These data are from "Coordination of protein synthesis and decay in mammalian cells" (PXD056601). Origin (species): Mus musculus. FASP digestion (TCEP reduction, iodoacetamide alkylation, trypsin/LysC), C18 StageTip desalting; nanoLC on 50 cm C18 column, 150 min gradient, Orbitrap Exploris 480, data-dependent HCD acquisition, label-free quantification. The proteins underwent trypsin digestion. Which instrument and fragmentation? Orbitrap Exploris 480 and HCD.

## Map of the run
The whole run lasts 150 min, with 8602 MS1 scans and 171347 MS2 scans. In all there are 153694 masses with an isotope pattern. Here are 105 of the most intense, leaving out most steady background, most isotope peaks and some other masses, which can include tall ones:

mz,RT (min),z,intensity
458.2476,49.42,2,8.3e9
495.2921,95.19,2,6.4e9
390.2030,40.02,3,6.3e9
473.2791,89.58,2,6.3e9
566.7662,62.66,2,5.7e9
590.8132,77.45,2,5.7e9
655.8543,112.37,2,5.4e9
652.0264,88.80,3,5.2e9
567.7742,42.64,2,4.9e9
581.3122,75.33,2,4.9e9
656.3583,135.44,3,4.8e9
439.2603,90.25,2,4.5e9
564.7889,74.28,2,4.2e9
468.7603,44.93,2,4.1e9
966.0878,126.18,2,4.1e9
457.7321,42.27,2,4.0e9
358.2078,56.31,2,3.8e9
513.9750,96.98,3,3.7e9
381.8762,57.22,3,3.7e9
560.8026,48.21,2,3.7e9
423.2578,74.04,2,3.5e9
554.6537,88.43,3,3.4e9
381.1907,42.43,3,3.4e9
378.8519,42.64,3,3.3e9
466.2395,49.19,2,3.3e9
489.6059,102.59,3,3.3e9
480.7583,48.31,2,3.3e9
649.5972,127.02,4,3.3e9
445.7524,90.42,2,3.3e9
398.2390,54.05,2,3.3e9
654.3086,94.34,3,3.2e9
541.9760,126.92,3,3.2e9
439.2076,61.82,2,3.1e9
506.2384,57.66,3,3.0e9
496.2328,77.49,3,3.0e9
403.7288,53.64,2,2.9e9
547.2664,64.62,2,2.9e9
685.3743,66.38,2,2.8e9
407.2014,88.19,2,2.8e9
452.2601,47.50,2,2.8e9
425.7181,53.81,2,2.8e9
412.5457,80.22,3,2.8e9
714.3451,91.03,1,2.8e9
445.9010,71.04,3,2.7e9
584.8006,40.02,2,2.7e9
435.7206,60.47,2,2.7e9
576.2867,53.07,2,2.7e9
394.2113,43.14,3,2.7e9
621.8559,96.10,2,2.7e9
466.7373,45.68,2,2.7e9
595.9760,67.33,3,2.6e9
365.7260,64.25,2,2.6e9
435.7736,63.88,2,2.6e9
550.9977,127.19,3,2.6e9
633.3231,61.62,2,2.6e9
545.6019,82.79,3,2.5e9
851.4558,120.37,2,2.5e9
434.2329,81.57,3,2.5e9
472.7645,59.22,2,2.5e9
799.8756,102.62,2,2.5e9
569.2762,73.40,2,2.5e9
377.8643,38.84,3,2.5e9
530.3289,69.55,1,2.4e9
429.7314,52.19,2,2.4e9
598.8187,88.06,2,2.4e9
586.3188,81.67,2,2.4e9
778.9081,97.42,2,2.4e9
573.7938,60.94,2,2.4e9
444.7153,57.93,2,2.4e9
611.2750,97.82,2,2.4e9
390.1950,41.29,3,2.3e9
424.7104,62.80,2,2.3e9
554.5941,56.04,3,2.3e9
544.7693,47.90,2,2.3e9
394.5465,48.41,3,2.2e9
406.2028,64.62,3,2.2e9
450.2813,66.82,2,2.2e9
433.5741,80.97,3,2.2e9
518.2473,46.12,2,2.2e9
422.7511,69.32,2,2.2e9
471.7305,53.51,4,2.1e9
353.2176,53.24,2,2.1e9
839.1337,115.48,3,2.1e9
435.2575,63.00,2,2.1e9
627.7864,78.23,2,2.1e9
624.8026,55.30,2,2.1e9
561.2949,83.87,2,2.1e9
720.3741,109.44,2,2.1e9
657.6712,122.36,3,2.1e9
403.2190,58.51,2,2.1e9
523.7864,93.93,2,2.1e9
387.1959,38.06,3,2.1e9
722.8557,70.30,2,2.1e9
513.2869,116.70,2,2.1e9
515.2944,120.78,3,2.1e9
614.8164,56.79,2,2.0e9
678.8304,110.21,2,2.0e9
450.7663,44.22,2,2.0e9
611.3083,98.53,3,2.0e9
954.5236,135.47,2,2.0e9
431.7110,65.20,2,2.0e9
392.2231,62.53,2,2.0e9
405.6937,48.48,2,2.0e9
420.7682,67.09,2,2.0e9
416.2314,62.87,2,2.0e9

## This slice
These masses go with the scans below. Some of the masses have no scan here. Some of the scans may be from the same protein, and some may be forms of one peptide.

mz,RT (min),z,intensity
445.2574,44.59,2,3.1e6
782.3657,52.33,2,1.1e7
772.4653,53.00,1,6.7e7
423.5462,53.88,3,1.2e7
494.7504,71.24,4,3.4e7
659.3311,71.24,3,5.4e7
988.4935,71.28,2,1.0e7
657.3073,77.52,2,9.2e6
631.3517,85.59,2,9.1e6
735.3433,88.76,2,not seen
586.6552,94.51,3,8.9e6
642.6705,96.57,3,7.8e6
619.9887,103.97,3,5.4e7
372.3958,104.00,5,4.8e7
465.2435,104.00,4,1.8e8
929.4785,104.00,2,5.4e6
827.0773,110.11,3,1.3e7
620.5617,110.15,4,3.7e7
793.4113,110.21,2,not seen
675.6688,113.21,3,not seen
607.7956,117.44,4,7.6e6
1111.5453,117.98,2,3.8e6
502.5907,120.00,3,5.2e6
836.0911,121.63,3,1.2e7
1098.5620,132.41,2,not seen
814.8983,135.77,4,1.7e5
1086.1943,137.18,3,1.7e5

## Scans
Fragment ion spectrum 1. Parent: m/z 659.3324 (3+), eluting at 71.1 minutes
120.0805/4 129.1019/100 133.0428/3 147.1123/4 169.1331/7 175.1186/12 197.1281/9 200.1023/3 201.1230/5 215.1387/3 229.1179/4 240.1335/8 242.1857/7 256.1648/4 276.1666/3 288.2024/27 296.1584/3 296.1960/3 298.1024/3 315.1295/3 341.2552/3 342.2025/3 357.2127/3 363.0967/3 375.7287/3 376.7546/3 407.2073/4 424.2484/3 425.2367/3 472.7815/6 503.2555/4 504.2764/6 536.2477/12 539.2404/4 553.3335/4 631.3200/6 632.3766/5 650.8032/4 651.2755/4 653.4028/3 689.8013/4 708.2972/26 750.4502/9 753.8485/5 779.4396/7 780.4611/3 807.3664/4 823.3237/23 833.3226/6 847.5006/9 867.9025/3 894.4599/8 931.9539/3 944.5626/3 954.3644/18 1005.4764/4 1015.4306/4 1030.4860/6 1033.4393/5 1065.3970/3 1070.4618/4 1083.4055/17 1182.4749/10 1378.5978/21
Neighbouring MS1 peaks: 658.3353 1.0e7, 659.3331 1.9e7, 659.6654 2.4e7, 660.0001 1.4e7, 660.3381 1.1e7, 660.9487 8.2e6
Candidate: IKVEKPVVEMDGDEMTR
Posterior probability: 99%
Other candidates: -
Protein: Isocitrate dehydrogenase [NADP], mitochondrial (Idh2, P54071)
Peak assignments: [(708.30, "y6"), (823.32, "y7"), (1378.60, "y12"), (954.36, "y8"), (1083.41, "y9"), (175.12, "y1"), (536.25, "y4"), (1182.47, "y10"), (242.19, "b2"), (753.85, "y13(2+)"), (651.28, "y5"), (407.21, "y3"), (689.80, "y12(2+)"), (357.21, "internal-KVE"), (1065.40, "y9-H2O"), (341.26, "b3"), (867.90, "y15(2+)"), (296.20, "internal-PVV"), (276.17, "y2"), (425.24, "internal-PVVE"), (931.95, "y16(2+)")]

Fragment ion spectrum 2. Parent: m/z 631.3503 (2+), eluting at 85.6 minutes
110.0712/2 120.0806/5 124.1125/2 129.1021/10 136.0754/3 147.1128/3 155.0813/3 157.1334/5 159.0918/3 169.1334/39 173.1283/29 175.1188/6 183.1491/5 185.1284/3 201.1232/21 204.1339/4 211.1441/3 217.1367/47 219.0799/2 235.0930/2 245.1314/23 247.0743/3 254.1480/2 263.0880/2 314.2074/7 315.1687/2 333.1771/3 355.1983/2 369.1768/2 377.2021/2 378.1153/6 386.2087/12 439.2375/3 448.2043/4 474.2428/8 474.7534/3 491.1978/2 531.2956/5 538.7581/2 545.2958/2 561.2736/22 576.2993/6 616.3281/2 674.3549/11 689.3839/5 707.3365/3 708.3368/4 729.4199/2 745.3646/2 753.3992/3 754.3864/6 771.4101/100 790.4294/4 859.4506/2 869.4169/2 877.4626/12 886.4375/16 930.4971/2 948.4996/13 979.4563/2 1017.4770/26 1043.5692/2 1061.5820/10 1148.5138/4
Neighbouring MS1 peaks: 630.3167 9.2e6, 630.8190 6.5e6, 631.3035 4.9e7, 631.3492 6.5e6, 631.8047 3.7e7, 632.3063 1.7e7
Candidate: SILASTLKDEGK
Posterior probability: 99%
Other candidates: -
Protein: WD repeat-containing protein 1 (Wdr1, O88342)
Peak assignments: [(173.13, "a2"), (201.12, "b2"), (948.50, "y9"), (877.46, "y8"), (129.10, "y1-H2O"), (1061.58, "y10"), (314.21, "b3"), (576.30, "y5"), (531.30, "y10(2+)"), (689.38, "y6"), (790.43, "y7"), (448.20, "y4"), (204.13, "y2"), (147.11, "y1"), (474.75, "y9(2+)"), (333.18, "y3"), (439.24, "y8(2+)"), (315.17, "y3-H2O"), (930.50, "y9-H2O"), (859.45, "y8-H2O"), (1043.57, "y10-H2O")]

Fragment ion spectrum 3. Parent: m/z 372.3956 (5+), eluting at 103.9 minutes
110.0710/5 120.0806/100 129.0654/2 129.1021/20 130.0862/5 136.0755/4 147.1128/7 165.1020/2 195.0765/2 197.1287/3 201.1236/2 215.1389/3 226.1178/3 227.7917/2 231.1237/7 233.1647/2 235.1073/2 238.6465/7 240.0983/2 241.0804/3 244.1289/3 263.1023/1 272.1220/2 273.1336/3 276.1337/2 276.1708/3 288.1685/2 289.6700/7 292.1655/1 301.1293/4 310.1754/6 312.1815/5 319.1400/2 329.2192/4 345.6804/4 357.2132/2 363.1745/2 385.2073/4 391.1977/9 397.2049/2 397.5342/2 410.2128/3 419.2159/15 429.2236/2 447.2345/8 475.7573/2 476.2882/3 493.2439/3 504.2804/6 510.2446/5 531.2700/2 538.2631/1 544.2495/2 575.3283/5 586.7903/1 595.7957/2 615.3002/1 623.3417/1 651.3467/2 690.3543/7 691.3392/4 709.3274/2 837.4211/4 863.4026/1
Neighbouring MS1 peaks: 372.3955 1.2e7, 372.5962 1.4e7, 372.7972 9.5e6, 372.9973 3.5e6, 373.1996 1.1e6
Candidate: FKDIFQEIFDKHYK
Posterior probability: 99%
Other candidates: -
Protein: Isocitrate dehydrogenase [NADP], mitochondrial (Idh2, P54071)
Peak assignments: [(120.08, "F immonium"), (129.10, "y1-H2O"), (419.22, "y6(2+)"), (391.20, "b3"), (447.23, "y3"), (690.35, "y5"), (147.11, "y1"), (310.18, "y2"), (504.28, "b4"), (110.07, "H immonium"), (575.33, "y4"), (130.09, "y1-NH3"), (837.42, "y6"), (301.13, "internal-HY"), (345.68, "y5(2+)"), (136.08, "Y immonium"), (244.13, "b4-NH3(2+)"), (410.21, "y6-H2O(2+)"), (273.13, "internal-HY-CO"), (276.17, "b2"), (476.29, "a4"), (651.35, "b5"), (357.21, "internal-KDI"), (595.80, "y9-NH3(2+)"), (429.22, "y3-H2O"), (531.27, "y8-H2O(2+)"), (475.76, "y7(2+)"), (288.17, "y4(2+)"), (544.25, "internal-DKHY"), (276.13, "internal-FQ"), (235.11, "internal-FD-CO"), (263.10, "internal-FD"), (292.17, "y2-H2O")]

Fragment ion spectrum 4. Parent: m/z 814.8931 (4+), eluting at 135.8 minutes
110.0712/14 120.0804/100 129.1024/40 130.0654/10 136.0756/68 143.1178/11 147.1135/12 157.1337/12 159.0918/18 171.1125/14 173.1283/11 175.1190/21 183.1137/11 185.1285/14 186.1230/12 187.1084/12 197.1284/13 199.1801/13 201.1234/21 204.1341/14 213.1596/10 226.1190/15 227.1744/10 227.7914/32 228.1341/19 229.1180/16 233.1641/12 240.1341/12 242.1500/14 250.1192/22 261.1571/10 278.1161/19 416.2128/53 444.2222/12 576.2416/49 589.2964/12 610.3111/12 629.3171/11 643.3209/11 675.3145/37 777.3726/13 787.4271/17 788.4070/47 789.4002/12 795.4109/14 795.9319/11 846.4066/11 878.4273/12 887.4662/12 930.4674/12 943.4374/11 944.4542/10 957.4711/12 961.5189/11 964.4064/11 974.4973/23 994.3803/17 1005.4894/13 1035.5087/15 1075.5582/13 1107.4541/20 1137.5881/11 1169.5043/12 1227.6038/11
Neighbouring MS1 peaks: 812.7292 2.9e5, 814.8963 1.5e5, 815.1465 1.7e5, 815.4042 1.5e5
Candidate: NYDGDVQSDILAQGFGSLGLMTSVLVC(+57.02)PDGK
Posterior probability: 90%
Other candidates: -
Protein: Isocitrate dehydrogenase [NADP], mitochondrial (Idh2, P54071)
Peak assignments: [(120.08, "F immonium"), (136.08, "Y immonium"), (416.21, "y4"), (576.24, "y5"), (788.41, "y7"), (129.10, "y1-H2O"), (675.31, "y6"), (974.50, "y9"), (250.12, "a2"), (201.12, "internal-SL"), (1107.45, "b10"), (278.12, "b2"), (228.13, "internal-VQ"), (994.38, "b9"), (229.12, "internal-DI"), (204.13, "y2"), (185.13, "internal-LA"), (171.11, "internal-LG"), (199.18, "internal-IL-CO"), (1075.56, "y10"), (187.11, "y2-NH3"), (887.47, "y8"), (147.11, "y1"), (157.13, "internal-LA-CO"), (957.47, "y9-NH3"), (186.12, "y2-H2O"), (173.13, "internal-SL-CO"), (183.11, "internal-SL-H2O"), (143.12, "internal-LG-CO"), (213.16, "internal-VL"), (227.17, "internal-IL")]

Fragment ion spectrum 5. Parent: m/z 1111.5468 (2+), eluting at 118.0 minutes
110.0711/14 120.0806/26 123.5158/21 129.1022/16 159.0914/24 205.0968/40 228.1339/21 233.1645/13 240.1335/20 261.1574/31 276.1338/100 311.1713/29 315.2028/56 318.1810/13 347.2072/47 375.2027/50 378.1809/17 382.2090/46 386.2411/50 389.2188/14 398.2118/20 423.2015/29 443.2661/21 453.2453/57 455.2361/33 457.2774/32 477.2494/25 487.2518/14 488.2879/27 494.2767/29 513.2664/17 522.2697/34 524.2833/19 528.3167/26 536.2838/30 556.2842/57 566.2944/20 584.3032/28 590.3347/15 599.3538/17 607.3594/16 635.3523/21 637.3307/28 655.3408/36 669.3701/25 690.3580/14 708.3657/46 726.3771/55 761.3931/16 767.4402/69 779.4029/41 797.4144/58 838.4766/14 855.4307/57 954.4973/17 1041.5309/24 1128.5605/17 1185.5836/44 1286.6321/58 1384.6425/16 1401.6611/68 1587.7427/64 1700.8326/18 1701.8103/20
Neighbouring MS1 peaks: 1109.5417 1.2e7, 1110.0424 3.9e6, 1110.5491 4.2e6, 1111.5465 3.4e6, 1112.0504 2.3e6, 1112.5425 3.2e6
Candidate: FGAVFLWDTGSSVGEITGHNK
Posterior probability: 99%
Other candidates: -
Protein: WD repeat-containing protein 1 (Wdr1, O88342)
Peak assignments: [(276.13, "b3"), (1401.66, "y14"), (1587.74, "y15"), (1286.63, "y13"), (556.28, "y5"), (855.43, "y8"), (375.20, "b4"), (347.21, "a4"), (1185.58, "y12"), (205.10, "b2"), (522.27, "b5"), (455.24, "y4"), (261.16, "y2"), (494.28, "a5"), (120.08, "F immonium"), (669.37, "y6"), (1041.53, "y10"), (159.09, "W immonium"), (228.13, "internal-GAV"), (635.35, "b6"), (398.21, "y3"), (1700.83, "y16"), (954.50, "y9"), (1128.56, "y11"), (607.36, "a6"), (1384.64, "y14-NH3"), (129.10, "y1-H2O"), (110.07, "H immonium"), (318.18, "internal-AVF")]

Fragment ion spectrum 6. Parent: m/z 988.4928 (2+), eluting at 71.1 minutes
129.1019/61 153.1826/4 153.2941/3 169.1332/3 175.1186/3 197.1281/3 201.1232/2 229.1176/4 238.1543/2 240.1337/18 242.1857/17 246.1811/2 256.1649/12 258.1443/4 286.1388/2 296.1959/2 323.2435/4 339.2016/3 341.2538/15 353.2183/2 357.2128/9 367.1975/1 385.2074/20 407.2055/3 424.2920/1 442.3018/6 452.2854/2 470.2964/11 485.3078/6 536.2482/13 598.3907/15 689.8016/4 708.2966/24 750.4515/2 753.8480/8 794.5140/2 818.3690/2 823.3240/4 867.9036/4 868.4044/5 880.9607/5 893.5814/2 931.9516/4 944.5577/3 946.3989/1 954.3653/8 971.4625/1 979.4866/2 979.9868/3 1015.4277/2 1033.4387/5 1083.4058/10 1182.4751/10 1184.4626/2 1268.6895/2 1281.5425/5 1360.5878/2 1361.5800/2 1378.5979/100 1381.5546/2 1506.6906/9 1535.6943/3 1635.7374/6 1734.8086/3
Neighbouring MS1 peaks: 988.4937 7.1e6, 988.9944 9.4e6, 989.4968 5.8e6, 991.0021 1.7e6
Same neutral mass as scan 1, at another charge and at about the same time. Shared peaks include that scan's y8, y9, y10, y12, y12(2+), y13(2+), y15(2+) and y16(2+).
Candidate: IKVEKPVVEMDGDEMTR
Posterior probability: 99%
Other candidates: -
Protein: Isocitrate dehydrogenase [NADP], mitochondrial (Idh2, P54071)
Peak assignments: [(1378.60, "y12"), (708.30, "y6"), (240.13, "internal-EK-H2O"), (242.19, "b2"), (598.39, "b5"), (341.25, "b3"), (536.25, "y4"), (470.30, "b4"), (1083.41, "y9"), (1182.48, "y10"), (357.21, "internal-KVE"), (1506.69, "y13"), (954.37, "y8"), (753.85, "y13(2+)"), (1635.74, "y14"), (485.31, "internal-KVEK"), (442.30, "a4"), (1281.54, "y11"), (868.40, "y15(2+) 13C"), (323.24, "b3-H2O"), (931.95, "y16(2+)"), (258.14, "internal-EK"), (867.90, "y15(2+)"), (229.12, "internal-VE"), (689.80, "y12(2+)"), (823.32, "y7"), (175.12, "y1"), (197.13, "internal-PV"), (979.99, "precursor-NH3(2+)"), (407.21, "y3"), (339.20, "internal-KVE-H2O"), (1734.81, "y15"), (169.13, "internal-PV-CO"), (893.58, "b8"), (1361.58, "y12-NH3"), (452.29, "b4-H2O"), (794.51, "b7"), (818.37, "y14(2+)"), (1268.69, "b11"), (296.20, "internal-PVV"), (979.49, "precursor-H2O(2+)"), (201.12, "internal-VE-CO"), (1360.59, "y12-H2O"), (424.29, "internal-KPVV")]

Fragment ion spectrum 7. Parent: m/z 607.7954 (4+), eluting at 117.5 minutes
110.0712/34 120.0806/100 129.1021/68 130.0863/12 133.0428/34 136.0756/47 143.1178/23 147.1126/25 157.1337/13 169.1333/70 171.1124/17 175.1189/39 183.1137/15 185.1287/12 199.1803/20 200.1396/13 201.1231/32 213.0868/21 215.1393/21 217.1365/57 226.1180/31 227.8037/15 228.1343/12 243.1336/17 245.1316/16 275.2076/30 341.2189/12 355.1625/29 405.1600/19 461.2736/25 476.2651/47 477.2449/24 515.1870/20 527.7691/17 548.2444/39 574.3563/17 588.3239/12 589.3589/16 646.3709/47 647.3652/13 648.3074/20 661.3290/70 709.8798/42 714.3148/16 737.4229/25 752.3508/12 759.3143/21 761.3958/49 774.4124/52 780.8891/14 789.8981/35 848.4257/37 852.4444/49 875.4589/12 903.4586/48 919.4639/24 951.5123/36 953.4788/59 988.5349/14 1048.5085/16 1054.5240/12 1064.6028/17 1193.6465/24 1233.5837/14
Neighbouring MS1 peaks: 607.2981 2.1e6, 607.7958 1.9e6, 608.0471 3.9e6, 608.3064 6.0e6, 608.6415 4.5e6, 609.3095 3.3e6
Candidate: EVDAALDIVSETMTPMHYHLR
Posterior probability: 90%
Other candidates: -
Protein: Paladin (Pald1, P70261)
Peak assignments: [(953.48, "y7"), (136.08, "Y immonium"), (175.12, "y1"), (110.07, "H immonium"), (201.12, "a2"), (477.24, "y7(2+)"), (527.77, "y8(2+)"), (1054.52, "y8"), (588.32, "y4")]
Probable second peptide in the scan: LMC(+57.02)PQEIVDYIADKK (3+, m/z 608.31): y1 147.11, b2 245.13, y2 275.21, b3 405.16, y4 461.27, y5 574.36, y6 737.42, b6 759.31, y7 852.44, y8 951.51, y9 1064.60, y10 1193.65

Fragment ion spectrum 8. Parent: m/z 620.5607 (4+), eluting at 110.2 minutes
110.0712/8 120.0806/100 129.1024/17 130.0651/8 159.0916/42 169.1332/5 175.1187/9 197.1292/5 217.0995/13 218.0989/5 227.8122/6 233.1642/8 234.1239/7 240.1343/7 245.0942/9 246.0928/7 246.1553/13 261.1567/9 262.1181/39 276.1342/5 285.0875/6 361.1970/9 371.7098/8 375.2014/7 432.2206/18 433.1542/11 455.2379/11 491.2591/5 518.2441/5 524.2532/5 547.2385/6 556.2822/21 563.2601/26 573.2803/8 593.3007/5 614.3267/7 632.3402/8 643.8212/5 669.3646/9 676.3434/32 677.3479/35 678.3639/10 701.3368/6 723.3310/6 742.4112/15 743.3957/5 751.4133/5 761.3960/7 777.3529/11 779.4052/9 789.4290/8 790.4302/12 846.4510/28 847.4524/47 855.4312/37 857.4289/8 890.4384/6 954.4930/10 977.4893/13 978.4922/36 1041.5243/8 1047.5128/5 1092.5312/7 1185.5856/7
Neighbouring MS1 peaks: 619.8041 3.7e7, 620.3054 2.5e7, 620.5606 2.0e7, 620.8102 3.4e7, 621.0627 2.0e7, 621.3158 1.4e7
Relative to scan 5, the neutral mass is about 257.13 Da heavier. The peaks in common include scan 5's y2, y4, y5, y6, y8, y9, y10 and y12. Shifted by that mass: scan 5's b4 to 632.34 (b6 here), b5 to 779.41 (b7 here).
Candidate: EKFGAVFLWDTGSSVGEITGHNK
Posterior probability: 99%
Other candidates: -
Protein: WD repeat-containing protein 1 (Wdr1, O88342)
Peak assignments: [(120.08, "F immonium"), (159.09, "W immonium"), (855.43, "y8"), (676.34, "b12(2+)"), (556.28, "y5"), (129.10, "y1-H2O"), (455.24, "y4"), (954.49, "y9"), (669.36, "y6"), (779.41, "b7"), (261.16, "y2"), (632.34, "b6"), (1041.52, "y10"), (110.07, "H immonium"), (614.33, "b6-H2O"), (1185.59, "y12"), (761.40, "b7-H2O"), (240.13, "b2-H2O"), (701.34, "y14(2+)"), (276.13, "internal-FGA"), (643.82, "y13(2+)"), (593.30, "y12(2+)"), (751.41, "a7")]
Probable second peptide in the scan: FNMGLLMGEAR (2+, m/z 619.80): y1 175.12, y2 246.16, b2 262.12, y3 375.20, y4 432.22, y5 563.26, y7 789.43, y8 846.45, y9 977.49

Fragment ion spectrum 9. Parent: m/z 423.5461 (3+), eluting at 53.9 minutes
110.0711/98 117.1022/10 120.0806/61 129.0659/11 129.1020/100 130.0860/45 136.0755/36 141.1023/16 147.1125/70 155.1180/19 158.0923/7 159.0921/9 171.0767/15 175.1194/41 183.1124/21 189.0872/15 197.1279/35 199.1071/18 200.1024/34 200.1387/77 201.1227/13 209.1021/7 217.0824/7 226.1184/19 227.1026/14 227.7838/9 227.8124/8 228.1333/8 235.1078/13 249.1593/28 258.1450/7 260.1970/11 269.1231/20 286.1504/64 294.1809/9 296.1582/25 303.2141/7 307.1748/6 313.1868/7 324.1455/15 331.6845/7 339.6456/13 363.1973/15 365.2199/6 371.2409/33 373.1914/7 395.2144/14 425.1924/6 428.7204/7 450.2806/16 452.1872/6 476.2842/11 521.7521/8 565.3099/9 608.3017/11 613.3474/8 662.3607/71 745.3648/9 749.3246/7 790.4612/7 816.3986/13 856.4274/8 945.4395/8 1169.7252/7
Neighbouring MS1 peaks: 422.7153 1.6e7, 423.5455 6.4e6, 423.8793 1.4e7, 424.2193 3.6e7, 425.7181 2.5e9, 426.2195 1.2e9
Candidate: TDFDKPDFKR
Posterior probability: 99%
Other candidates: -
Protein: S1 RNA-binding domain-containing protein 1 (Srbd1, Q497V5)
Peak assignments: [(662.36, "y5"), (120.08, "F immonium"), (175.12, "y1"), (450.28, "y3"), (189.09, "a2"), (565.31, "y4"), (217.08, "b2"), (331.68, "y5(2+)"), (158.09, "y1-NH3"), (303.21, "y2"), (790.46, "y6")]

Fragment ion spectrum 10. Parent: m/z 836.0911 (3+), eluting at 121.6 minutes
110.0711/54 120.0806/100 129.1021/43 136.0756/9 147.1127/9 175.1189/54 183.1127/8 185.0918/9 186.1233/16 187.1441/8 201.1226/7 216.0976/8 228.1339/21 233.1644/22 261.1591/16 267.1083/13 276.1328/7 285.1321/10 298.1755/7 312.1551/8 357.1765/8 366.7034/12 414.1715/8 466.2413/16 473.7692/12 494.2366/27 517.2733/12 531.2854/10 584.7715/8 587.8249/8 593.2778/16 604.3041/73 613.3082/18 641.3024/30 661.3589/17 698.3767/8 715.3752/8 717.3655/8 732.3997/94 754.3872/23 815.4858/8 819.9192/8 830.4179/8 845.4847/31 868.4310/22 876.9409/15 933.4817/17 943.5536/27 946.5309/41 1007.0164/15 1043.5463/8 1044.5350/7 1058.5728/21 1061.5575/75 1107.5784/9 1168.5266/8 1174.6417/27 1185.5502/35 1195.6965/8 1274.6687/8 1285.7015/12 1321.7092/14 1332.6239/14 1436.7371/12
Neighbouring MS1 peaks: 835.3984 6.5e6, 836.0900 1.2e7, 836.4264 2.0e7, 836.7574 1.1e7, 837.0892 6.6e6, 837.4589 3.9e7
Candidate: LNEHFLNTTDFLDTIKSNLDR
Posterior probability: 99%
Other candidates: -
Protein: Isocitrate dehydrogenase [NADP], mitochondrial (Idh2, P54071)
Peak assignments: [(120.08, "F immonium"), (732.40, "y6"), (1061.56, "y9"), (604.30, "y5"), (175.12, "y1"), (110.07, "H immonium"), (946.53, "y8"), (1185.55, "b10"), (845.48, "y7"), (641.30, "b5"), (494.24, "b4"), (1174.64, "y10"), (754.39, "b6"), (233.16, "internal-FL-CO"), (868.43, "b7"), (228.13, "b2"), (613.31, "a5"), (661.36, "y11(2+)"), (933.48, "y16(2+)"), (466.24, "a4"), (593.28, "b10(2+)"), (261.16, "internal-FL"), (876.94, "y15(2+)"), (1007.02, "y17(2+)"), (1332.62, "b11"), (1321.71, "y11"), (267.11, "internal-EH"), (1436.74, "y12"), (366.70, "y6(2+)"), (517.27, "y4"), (473.77, "y8(2+)"), (285.13, "internal-HF"), (531.29, "y9(2+)"), (1043.55, "y9-H2O"), (587.82, "y10(2+)"), (715.38, "y6-NH3"), (216.10, "internal-NT"), (830.42, "precursor-NH3(3+)"), (819.92, "y14(2+)"), (357.18, "b3"), (584.77, "b10-NH3(2+)"), (1168.53, "b10-NH3"), (717.37, "y18(3+)"), (1044.54, "y9-NH3")]

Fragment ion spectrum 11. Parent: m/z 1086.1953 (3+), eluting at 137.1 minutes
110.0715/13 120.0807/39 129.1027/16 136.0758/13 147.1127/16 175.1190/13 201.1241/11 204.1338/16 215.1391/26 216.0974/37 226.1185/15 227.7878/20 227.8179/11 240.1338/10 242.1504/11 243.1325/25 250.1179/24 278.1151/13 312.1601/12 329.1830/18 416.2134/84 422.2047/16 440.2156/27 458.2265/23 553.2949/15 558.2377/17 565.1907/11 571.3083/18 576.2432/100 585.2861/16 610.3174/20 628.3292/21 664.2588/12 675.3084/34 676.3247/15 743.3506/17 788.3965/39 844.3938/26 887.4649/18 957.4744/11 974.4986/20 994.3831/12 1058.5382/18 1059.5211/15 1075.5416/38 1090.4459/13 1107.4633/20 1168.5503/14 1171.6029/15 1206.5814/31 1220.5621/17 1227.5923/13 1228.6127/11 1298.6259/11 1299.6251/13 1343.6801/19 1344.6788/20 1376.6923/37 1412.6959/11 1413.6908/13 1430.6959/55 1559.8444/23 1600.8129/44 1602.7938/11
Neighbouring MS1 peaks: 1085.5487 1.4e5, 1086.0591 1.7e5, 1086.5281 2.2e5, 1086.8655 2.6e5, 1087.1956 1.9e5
The same neutral mass as scan 4, in a different charge state. The peaks in common include that scan's y2, y4, y5, y6, y7, y8, y9 and y10.
Candidate: NYDGDVQSDILAQGFGSLGLMTSVLVC(+57.02)PDGK
Posterior probability: 90%
Other candidates: -
Protein: Isocitrate dehydrogenase [NADP], mitochondrial (Idh2, P54071)
Peak assignments: [(576.24, "y5"), (416.21, "y4"), (788.40, "y7"), (120.08, "F immonium"), (1075.54, "y10"), (1376.69, "y13"), (216.10, "internal-QS"), (675.31, "y6"), (1206.58, "y11"), (250.12, "a2"), (1107.46, "b10"), (974.50, "y9"), (887.46, "y8"), (558.24, "y5-H2O"), (1220.56, "b11"), (129.10, "y1-H2O"), (147.11, "y1"), (204.13, "y2"), (278.12, "b2"), (1090.45, "b10-NH3"), (136.08, "Y immonium"), (664.26, "b6"), (994.38, "b9"), (201.12, "internal-SL"), (957.47, "y9-NH3"), (565.19, "b5")]
Probable second peptide in the scan: EISQLGISGDITLTSANHAMI (2+, m/z 1086.06): b2 243.13, b4 458.23, b5 571.31, b6 628.33, y7 743.35, y8 844.39, y14 1430.70

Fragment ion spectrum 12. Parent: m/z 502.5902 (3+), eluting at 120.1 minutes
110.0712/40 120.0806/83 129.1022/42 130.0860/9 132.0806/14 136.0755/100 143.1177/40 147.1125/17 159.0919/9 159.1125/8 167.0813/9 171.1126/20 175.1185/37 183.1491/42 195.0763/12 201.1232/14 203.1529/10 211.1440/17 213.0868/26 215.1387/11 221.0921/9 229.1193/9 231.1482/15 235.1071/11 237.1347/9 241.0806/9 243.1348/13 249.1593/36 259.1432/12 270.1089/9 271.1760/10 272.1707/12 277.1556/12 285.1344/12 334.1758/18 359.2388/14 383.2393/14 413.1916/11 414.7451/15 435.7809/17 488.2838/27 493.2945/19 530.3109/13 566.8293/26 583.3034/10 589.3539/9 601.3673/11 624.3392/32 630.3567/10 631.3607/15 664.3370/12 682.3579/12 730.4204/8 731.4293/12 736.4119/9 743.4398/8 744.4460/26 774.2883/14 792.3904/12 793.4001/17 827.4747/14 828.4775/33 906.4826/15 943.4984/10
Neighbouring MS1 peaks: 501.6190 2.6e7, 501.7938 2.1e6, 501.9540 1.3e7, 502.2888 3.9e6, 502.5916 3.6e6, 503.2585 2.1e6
Candidate: EEDFDRLLEALR
Posterior probability: 99%
Other candidates: -
Protein: Paladin (Pald1, P70261)
Peak assignments: [(120.08, "F immonium"), (175.12, "y1"), (624.34, "y10(2+)"), (488.28, "y4"), (566.83, "y9(2+)"), (493.29, "y8(2+)"), (435.78, "y7(2+)"), (359.24, "y3"), (601.37, "y5"), (271.18, "y2-NH3"), (241.08, "b2-H2O")]
Probable second peptide in the scan: LYGLLDPSIFHVK (3+, m/z 501.29): y1 147.11, b2 277.16, b3 334.18, y3 383.24, y4 530.31, y6 730.42, y7 827.47

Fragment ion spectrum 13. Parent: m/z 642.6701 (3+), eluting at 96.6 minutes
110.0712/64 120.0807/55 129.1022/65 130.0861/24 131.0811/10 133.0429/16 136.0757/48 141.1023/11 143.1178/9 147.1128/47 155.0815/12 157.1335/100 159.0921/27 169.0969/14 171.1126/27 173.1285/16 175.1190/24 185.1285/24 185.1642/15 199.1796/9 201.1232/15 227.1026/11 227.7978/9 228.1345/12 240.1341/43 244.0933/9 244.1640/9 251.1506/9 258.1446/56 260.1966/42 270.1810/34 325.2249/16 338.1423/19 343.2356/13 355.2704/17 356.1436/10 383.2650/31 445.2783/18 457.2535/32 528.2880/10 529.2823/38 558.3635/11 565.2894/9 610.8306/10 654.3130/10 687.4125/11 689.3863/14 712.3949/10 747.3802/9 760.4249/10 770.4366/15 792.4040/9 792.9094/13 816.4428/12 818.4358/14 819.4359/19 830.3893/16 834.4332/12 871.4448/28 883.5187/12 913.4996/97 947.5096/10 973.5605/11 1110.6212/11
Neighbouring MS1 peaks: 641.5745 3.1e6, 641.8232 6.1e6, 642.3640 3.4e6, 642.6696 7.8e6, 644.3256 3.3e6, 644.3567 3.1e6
Candidate: AISAC(+57.02)AELHDLKEEVLK
Posterior probability: 90%
Other candidates: -
Protein: Paladin (Pald1, P70261)
Peak assignments: [(157.13, "a2"), (129.10, "y1-H2O"), (110.07, "H immonium"), (147.11, "y1"), (260.20, "y2"), (871.44, "y15(2+)"), (185.13, "b2"), (130.09, "y1-NH3"), (133.04, "C(cam) immonium"), (792.91, "y13(2+) 13C"), (1110.62, "y9"), (973.56, "y8"), (712.39, "y12(2+)"), (244.16, "a3"), (792.40, "y13(2+)")]
Probable second peptide in the scan: LGSLPEEIGQLK (2+, m/z 642.36): b2 171.11, b3 258.14, y4 445.28, y5 558.36, y7 816.44, y8 913.50

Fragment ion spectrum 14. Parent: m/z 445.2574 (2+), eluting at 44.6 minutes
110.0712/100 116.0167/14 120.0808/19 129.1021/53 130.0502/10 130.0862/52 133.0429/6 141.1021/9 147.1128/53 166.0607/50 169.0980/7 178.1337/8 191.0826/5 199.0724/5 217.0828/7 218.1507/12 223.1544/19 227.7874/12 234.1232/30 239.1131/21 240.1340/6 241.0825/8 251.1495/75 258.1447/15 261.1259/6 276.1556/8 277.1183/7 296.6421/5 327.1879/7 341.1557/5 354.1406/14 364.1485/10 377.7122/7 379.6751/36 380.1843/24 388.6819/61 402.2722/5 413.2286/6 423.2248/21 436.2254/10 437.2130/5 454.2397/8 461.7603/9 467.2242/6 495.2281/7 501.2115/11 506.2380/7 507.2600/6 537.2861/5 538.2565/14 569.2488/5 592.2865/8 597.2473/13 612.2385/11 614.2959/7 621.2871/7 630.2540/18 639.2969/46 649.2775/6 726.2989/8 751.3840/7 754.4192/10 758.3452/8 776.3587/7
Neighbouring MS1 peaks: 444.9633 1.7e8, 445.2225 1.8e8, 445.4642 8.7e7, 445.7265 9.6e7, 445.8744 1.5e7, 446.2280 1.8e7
Candidate: none found
Seems to contain ions of: IHTDFEK (2+, m/z 445.22): y1 147.11, b2 251.15, y2 276.16, y3 423.22, b4 467.22, b5 614.30, y5 639.30, y6 776.36

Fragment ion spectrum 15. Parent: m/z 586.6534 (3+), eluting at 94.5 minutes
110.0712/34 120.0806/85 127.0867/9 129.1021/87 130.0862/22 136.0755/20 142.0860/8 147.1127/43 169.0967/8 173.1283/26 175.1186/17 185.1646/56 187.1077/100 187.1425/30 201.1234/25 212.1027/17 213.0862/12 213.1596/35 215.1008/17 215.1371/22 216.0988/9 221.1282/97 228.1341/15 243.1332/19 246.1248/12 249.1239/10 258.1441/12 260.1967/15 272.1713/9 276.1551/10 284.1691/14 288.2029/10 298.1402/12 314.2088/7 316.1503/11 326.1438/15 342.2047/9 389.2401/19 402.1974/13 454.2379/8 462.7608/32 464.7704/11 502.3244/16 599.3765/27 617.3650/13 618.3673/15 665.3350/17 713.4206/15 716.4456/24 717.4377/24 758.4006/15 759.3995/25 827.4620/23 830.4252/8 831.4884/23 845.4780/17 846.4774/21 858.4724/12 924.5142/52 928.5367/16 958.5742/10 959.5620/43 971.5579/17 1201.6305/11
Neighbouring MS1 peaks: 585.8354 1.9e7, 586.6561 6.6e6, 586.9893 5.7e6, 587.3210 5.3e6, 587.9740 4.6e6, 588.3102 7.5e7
Candidate: DVTIKSDAPDTLLLEK
Posterior probability: 99%
Other candidates: -
Protein: Geranylgeranyl transferase type-2 subunit beta (Rabggtb, P53612)
Peak assignments: [(187.11, "a2"), (129.10, "y1-H2O"), (147.11, "y1"), (716.45, "y6"), (831.49, "y7"), (130.09, "y1-NH3"), (389.24, "y3"), (215.10, "b2"), (928.54, "y8"), (502.32, "y4"), (402.20, "internal-KSDA"), (258.14, "y2-H2O"), (298.14, "b3-H2O"), (464.77, "y8(2+)"), (316.15, "b3"), (1201.63, "y11"), (276.16, "y2"), (830.43, "b8"), (314.21, "internal-VTI")]

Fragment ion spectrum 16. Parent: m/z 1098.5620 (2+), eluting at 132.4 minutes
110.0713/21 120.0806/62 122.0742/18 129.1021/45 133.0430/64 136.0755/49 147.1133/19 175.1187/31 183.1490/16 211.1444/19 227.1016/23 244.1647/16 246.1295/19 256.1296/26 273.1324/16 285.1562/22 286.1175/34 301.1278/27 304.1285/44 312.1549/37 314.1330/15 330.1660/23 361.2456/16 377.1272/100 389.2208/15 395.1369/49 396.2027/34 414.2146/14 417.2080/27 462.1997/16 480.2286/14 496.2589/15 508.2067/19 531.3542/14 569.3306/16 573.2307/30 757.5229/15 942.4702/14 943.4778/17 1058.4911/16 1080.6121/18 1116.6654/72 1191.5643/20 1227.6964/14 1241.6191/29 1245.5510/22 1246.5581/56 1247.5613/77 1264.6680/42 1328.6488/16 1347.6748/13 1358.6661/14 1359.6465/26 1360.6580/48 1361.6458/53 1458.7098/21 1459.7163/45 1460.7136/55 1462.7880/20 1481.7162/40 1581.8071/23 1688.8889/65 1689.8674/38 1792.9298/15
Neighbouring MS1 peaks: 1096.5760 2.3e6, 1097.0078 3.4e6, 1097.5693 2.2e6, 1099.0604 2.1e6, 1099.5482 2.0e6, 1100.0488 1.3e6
Candidate: FSC(+57.02)IPESMQPFDLLGITIK
Posterior probability: 90%
Other candidates: -
Protein: Multivesicular body subunit 12B (Mvb12b, Q6KAU4)
Peak assignments: [(377.13, "b3-H2O"), (1116.67, "y10"), (1688.89, "y15"), (133.04, "C(cam) immonium"), (120.08, "F immonium"), (395.14, "b3"), (129.10, "y1-H2O"), (573.23, "internal-PESMQ"), (1462.79, "y13"), (147.11, "y1"), (361.25, "y3"), (314.13, "internal-PES"), (757.52, "y7"), (531.35, "y5"), (1227.70, "y11-NH3")]

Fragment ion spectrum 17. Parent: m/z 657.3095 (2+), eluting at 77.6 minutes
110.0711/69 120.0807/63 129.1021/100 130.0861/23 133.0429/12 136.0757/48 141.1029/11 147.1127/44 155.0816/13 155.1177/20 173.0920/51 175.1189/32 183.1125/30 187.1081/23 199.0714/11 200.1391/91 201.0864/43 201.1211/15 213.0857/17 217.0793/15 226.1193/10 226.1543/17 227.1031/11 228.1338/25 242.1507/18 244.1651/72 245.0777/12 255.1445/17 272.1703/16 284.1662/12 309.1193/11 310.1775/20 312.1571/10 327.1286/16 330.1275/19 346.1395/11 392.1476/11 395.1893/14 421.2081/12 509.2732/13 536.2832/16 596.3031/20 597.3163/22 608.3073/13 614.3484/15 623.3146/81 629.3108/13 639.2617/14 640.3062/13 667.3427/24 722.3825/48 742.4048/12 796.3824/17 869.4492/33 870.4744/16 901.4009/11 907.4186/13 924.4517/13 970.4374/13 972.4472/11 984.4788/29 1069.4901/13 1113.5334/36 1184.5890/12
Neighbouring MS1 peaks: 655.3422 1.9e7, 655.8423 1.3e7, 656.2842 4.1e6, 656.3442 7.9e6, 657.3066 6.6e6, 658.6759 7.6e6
Candidate: AEEDFVSYTPR
Posterior probability: 90%
Other candidates: -
Protein: Paladin (Pald1, P70261)
Peak assignments: [(623.31, "y5"), (120.08, "F immonium"), (173.09, "a2"), (136.08, "Y immonium"), (722.38, "y6"), (201.09, "b2"), (1113.53, "y9"), (869.45, "y7"), (175.12, "y1"), (984.48, "y8"), (330.13, "b3"), (255.14, "y2-NH3"), (536.28, "y4"), (272.17, "y2"), (392.15, "internal-EDF"), (312.16, "y5(2+)")]

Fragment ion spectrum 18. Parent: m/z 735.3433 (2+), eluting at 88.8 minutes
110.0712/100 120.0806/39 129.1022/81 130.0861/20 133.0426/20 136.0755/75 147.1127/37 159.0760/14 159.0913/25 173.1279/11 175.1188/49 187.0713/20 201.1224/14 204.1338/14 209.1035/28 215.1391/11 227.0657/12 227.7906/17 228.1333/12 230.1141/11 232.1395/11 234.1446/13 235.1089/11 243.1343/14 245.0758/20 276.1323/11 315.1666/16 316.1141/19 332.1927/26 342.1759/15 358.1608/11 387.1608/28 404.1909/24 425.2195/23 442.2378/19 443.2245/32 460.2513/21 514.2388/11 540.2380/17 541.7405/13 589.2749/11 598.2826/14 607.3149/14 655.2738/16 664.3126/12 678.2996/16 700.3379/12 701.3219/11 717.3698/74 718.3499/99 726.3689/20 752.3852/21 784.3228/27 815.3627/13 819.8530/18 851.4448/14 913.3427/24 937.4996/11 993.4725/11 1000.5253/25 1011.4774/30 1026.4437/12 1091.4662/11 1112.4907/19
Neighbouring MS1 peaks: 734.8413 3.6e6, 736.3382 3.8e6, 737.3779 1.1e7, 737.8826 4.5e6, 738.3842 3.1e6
Candidate: GEDGVC(+57.02)VTEEVFK via the M+1 peak
Posterior probability: 75%
Other candidates: -
Protein: Paladin (Pald1, P70261), if the peptide is right
Peak assignments: [(129.10, "y1-H2O"), (120.08, "F immonium"), (147.11, "y1"), (1011.48, "y8"), (752.39, "y6"), (133.04, "C(cam) immonium"), (187.07, "b2"), (130.09, "y1-NH3"), (159.08, "a2"), (851.44, "y7"), (993.47, "y8-H2O")]

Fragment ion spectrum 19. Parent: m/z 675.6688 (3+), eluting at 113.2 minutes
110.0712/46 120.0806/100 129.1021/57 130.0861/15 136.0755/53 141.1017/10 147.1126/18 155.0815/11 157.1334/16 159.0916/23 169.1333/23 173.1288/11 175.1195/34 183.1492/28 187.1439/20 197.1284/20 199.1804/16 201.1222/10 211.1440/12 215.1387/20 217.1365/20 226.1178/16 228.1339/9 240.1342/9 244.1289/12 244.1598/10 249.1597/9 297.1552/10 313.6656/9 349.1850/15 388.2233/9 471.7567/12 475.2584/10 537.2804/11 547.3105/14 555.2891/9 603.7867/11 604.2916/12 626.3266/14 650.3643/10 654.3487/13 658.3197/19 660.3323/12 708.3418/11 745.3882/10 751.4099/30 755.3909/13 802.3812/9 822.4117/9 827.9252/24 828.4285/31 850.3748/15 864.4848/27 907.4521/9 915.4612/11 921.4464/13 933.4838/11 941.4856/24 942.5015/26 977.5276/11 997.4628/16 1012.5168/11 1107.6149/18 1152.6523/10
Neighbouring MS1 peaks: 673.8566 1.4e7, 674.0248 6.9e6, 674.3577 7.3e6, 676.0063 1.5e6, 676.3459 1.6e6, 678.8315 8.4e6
Candidate: DNHGPLPALLFSC(+57.02)QSGVGR
Posterior probability: 90%
Other candidates: -
Protein: Paladin (Pald1, P70261)
Peak assignments: [(120.08, "F immonium"), (110.07, "H immonium"), (175.12, "y1"), (997.46, "y9"), (226.12, "internal-SGV-H2O"), (850.37, "y8"), (604.29, "y11-NH3(2+) 13C"), (244.13, "internal-SGV"), (603.79, "y11-NH3(2+)"), (915.46, "b9"), (475.26, "y5"), (802.38, "b8"), (388.22, "y4")]

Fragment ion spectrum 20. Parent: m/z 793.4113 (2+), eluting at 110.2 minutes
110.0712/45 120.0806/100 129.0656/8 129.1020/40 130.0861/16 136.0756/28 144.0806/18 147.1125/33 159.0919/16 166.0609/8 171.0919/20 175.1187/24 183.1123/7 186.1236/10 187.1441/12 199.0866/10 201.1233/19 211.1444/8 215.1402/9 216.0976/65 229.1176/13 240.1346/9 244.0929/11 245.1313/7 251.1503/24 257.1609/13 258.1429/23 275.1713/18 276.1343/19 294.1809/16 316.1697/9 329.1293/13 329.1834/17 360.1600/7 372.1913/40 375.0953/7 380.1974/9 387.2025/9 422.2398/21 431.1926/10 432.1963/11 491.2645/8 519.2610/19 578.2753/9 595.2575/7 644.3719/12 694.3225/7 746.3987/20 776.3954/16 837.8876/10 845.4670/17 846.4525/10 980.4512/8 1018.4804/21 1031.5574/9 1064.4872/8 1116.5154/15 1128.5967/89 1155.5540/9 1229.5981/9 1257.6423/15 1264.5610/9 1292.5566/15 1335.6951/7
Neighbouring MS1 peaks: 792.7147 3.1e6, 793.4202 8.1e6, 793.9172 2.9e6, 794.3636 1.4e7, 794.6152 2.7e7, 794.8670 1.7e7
Candidate: TNIEPWVC(+57.02)ANIIR
Posterior probability: 99%
Other candidates: -
Protein: S1 RNA-binding domain-containing protein 1 (Srbd1, Q497V5)
Peak assignments: [(1128.60, "y9"), (216.10, "b2"), (175.12, "y1"), (746.40, "y6"), (329.18, "b3"), (845.47, "y7"), (159.09, "W immonium"), (1257.64, "y10"), (1031.56, "y8")]

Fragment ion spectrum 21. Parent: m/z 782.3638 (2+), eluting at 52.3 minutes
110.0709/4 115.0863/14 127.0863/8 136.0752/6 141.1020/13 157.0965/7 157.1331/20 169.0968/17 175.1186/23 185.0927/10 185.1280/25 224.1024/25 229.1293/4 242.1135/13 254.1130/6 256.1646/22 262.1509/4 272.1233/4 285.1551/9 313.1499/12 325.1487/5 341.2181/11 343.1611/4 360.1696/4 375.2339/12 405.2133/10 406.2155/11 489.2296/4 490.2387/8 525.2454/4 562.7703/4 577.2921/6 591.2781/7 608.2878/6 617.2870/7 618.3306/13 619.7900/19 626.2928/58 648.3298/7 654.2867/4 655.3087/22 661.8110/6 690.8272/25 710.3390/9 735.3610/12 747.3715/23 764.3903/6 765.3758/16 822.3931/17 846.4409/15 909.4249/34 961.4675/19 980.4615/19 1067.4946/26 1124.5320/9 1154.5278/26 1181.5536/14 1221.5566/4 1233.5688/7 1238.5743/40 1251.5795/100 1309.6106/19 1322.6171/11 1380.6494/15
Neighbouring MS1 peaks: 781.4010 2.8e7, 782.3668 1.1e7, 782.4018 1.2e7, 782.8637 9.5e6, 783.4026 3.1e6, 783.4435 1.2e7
Candidate: GSPAPSSASSSASDLSR
Posterior probability: 99%
Other candidates: -
Protein: COP9 signalosome complex subunit 1 (Gps1, G3UXW9)
Peak assignments: [(1251.58, "y13"), (626.29, "y13(2+)"), (909.42, "y9"), (1067.49, "y11"), (1154.53, "y12"), (224.10, "b3-H2O"), (175.12, "y1"), (655.31, "b8"), (980.46, "y10"), (169.10, "internal-PA"), (822.39, "y8"), (242.11, "b3"), (141.10, "internal-PA-CO"), (375.23, "y3"), (735.36, "y7"), (313.15, "b4"), (1322.62, "y14"), (185.09, "internal-SP"), (285.16, "a4"), (710.34, "y15(2+)"), (157.10, "internal-SP-CO"), (1233.57, "y13-H2O"), (617.29, "y13-H2O(2+)"), (648.33, "y6"), (254.11, "internal-PSS-H2O"), (577.29, "y5"), (661.81, "y14(2+)"), (525.25, "y11-H2O(2+)"), (343.16, "internal-APSS"), (262.15, "y2"), (272.12, "internal-PSS")]
Probable second peptide in the scan: ALAAGGYDVEKNNSR (2+, m/z 782.89): b2 185.13, b3 256.16, y4 490.24, y5 618.33, y6 747.37, y7 846.44, y8 961.47, y9 1124.53, y10 1181.55, y11 1238.57, y12 1309.61, y13 1380.65

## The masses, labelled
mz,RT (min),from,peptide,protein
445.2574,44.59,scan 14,no label,-
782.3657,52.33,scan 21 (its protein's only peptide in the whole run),GSPAPSSASSSASDLSR,Gps1 (rests on one peptide)
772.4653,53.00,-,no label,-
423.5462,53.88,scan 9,TDFDKPDFKR,Srbd1
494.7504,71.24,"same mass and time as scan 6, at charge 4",IKVEKPVVEMDGDEMTR,Idh2
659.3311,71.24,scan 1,IKVEKPVVEMDGDEMTR,Idh2
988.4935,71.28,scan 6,IKVEKPVVEMDGDEMTR,Idh2
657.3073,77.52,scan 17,AEEDFVSYTPR,Pald1
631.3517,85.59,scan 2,SILASTLKDEGK,Wdr1
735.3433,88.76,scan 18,GEDGVC(+57.02)VTEEVFK via the M+1 peak (uncertain),"Pald1, if the peptide is right"
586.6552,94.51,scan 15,DVTIKSDAPDTLLLEK,Rabggtb
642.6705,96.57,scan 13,AISAC(+57.02)AELHDLKEEVLK,Pald1
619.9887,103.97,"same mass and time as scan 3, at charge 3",FKDIFQEIFDKHYK,Idh2
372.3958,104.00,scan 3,FKDIFQEIFDKHYK,Idh2
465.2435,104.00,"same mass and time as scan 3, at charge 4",FKDIFQEIFDKHYK,Idh2
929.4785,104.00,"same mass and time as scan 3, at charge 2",FKDIFQEIFDKHYK,Idh2
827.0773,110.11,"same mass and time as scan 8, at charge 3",EKFGAVFLWDTGSSVGEITGHNK,Wdr1
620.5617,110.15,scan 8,EKFGAVFLWDTGSSVGEITGHNK,Wdr1
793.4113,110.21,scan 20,TNIEPWVC(+57.02)ANIIR,Srbd1
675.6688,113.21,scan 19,DNHGPLPALLFSC(+57.02)QSGVGR,Pald1
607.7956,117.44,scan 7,EVDAALDIVSETMTPMHYHLR,Pald1
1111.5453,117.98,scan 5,FGAVFLWDTGSSVGEITGHNK,Wdr1
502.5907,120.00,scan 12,EEDFDRLLEALR,Pald1
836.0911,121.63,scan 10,LNEHFLNTTDFLDTIKSNLDR,Idh2
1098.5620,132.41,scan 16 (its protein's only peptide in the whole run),FSC(+57.02)IPESMQPFDLLGITIK,Mvb12b (rests on one peptide)
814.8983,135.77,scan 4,NYDGDVQSDILAQGFGSLGLMTSVLVC(+57.02)PDGK,Idh2
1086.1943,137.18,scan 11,NYDGDVQSDILAQGFGSLGLMTSVLVC(+57.02)PDGK,Idh2

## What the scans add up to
- Scans 1, 3, 4, 6, 10 and 11: 4 peptides of Isocitrate dehydrogenase [NADP], mitochondrial (Idh2, P54071). These scans cover residues 44-60, 262-275, 310-340 and 427-447 of its 452 residues.
- Scans 2, 5 and 8: 3 peptides of WD repeat-containing protein 1 (Wdr1, O88342). These scans cover residues 125-147 and 473-484 of its 606 residues.
- Scans 7, 12, 13, 17 and 19: 5 peptides of Paladin (Pald1, P70261). These scans cover residues 176-186, 303-321, 381-397, 638-649 and 728-748 of its 859 residues. Scan 18 may belong here too.
- Scans 9 and 20: 2 peptides of S1 RNA-binding domain-containing protein 1 (Srbd1, Q497V5). These scans cover residues 217-229 and 886-895 of its 982 residues.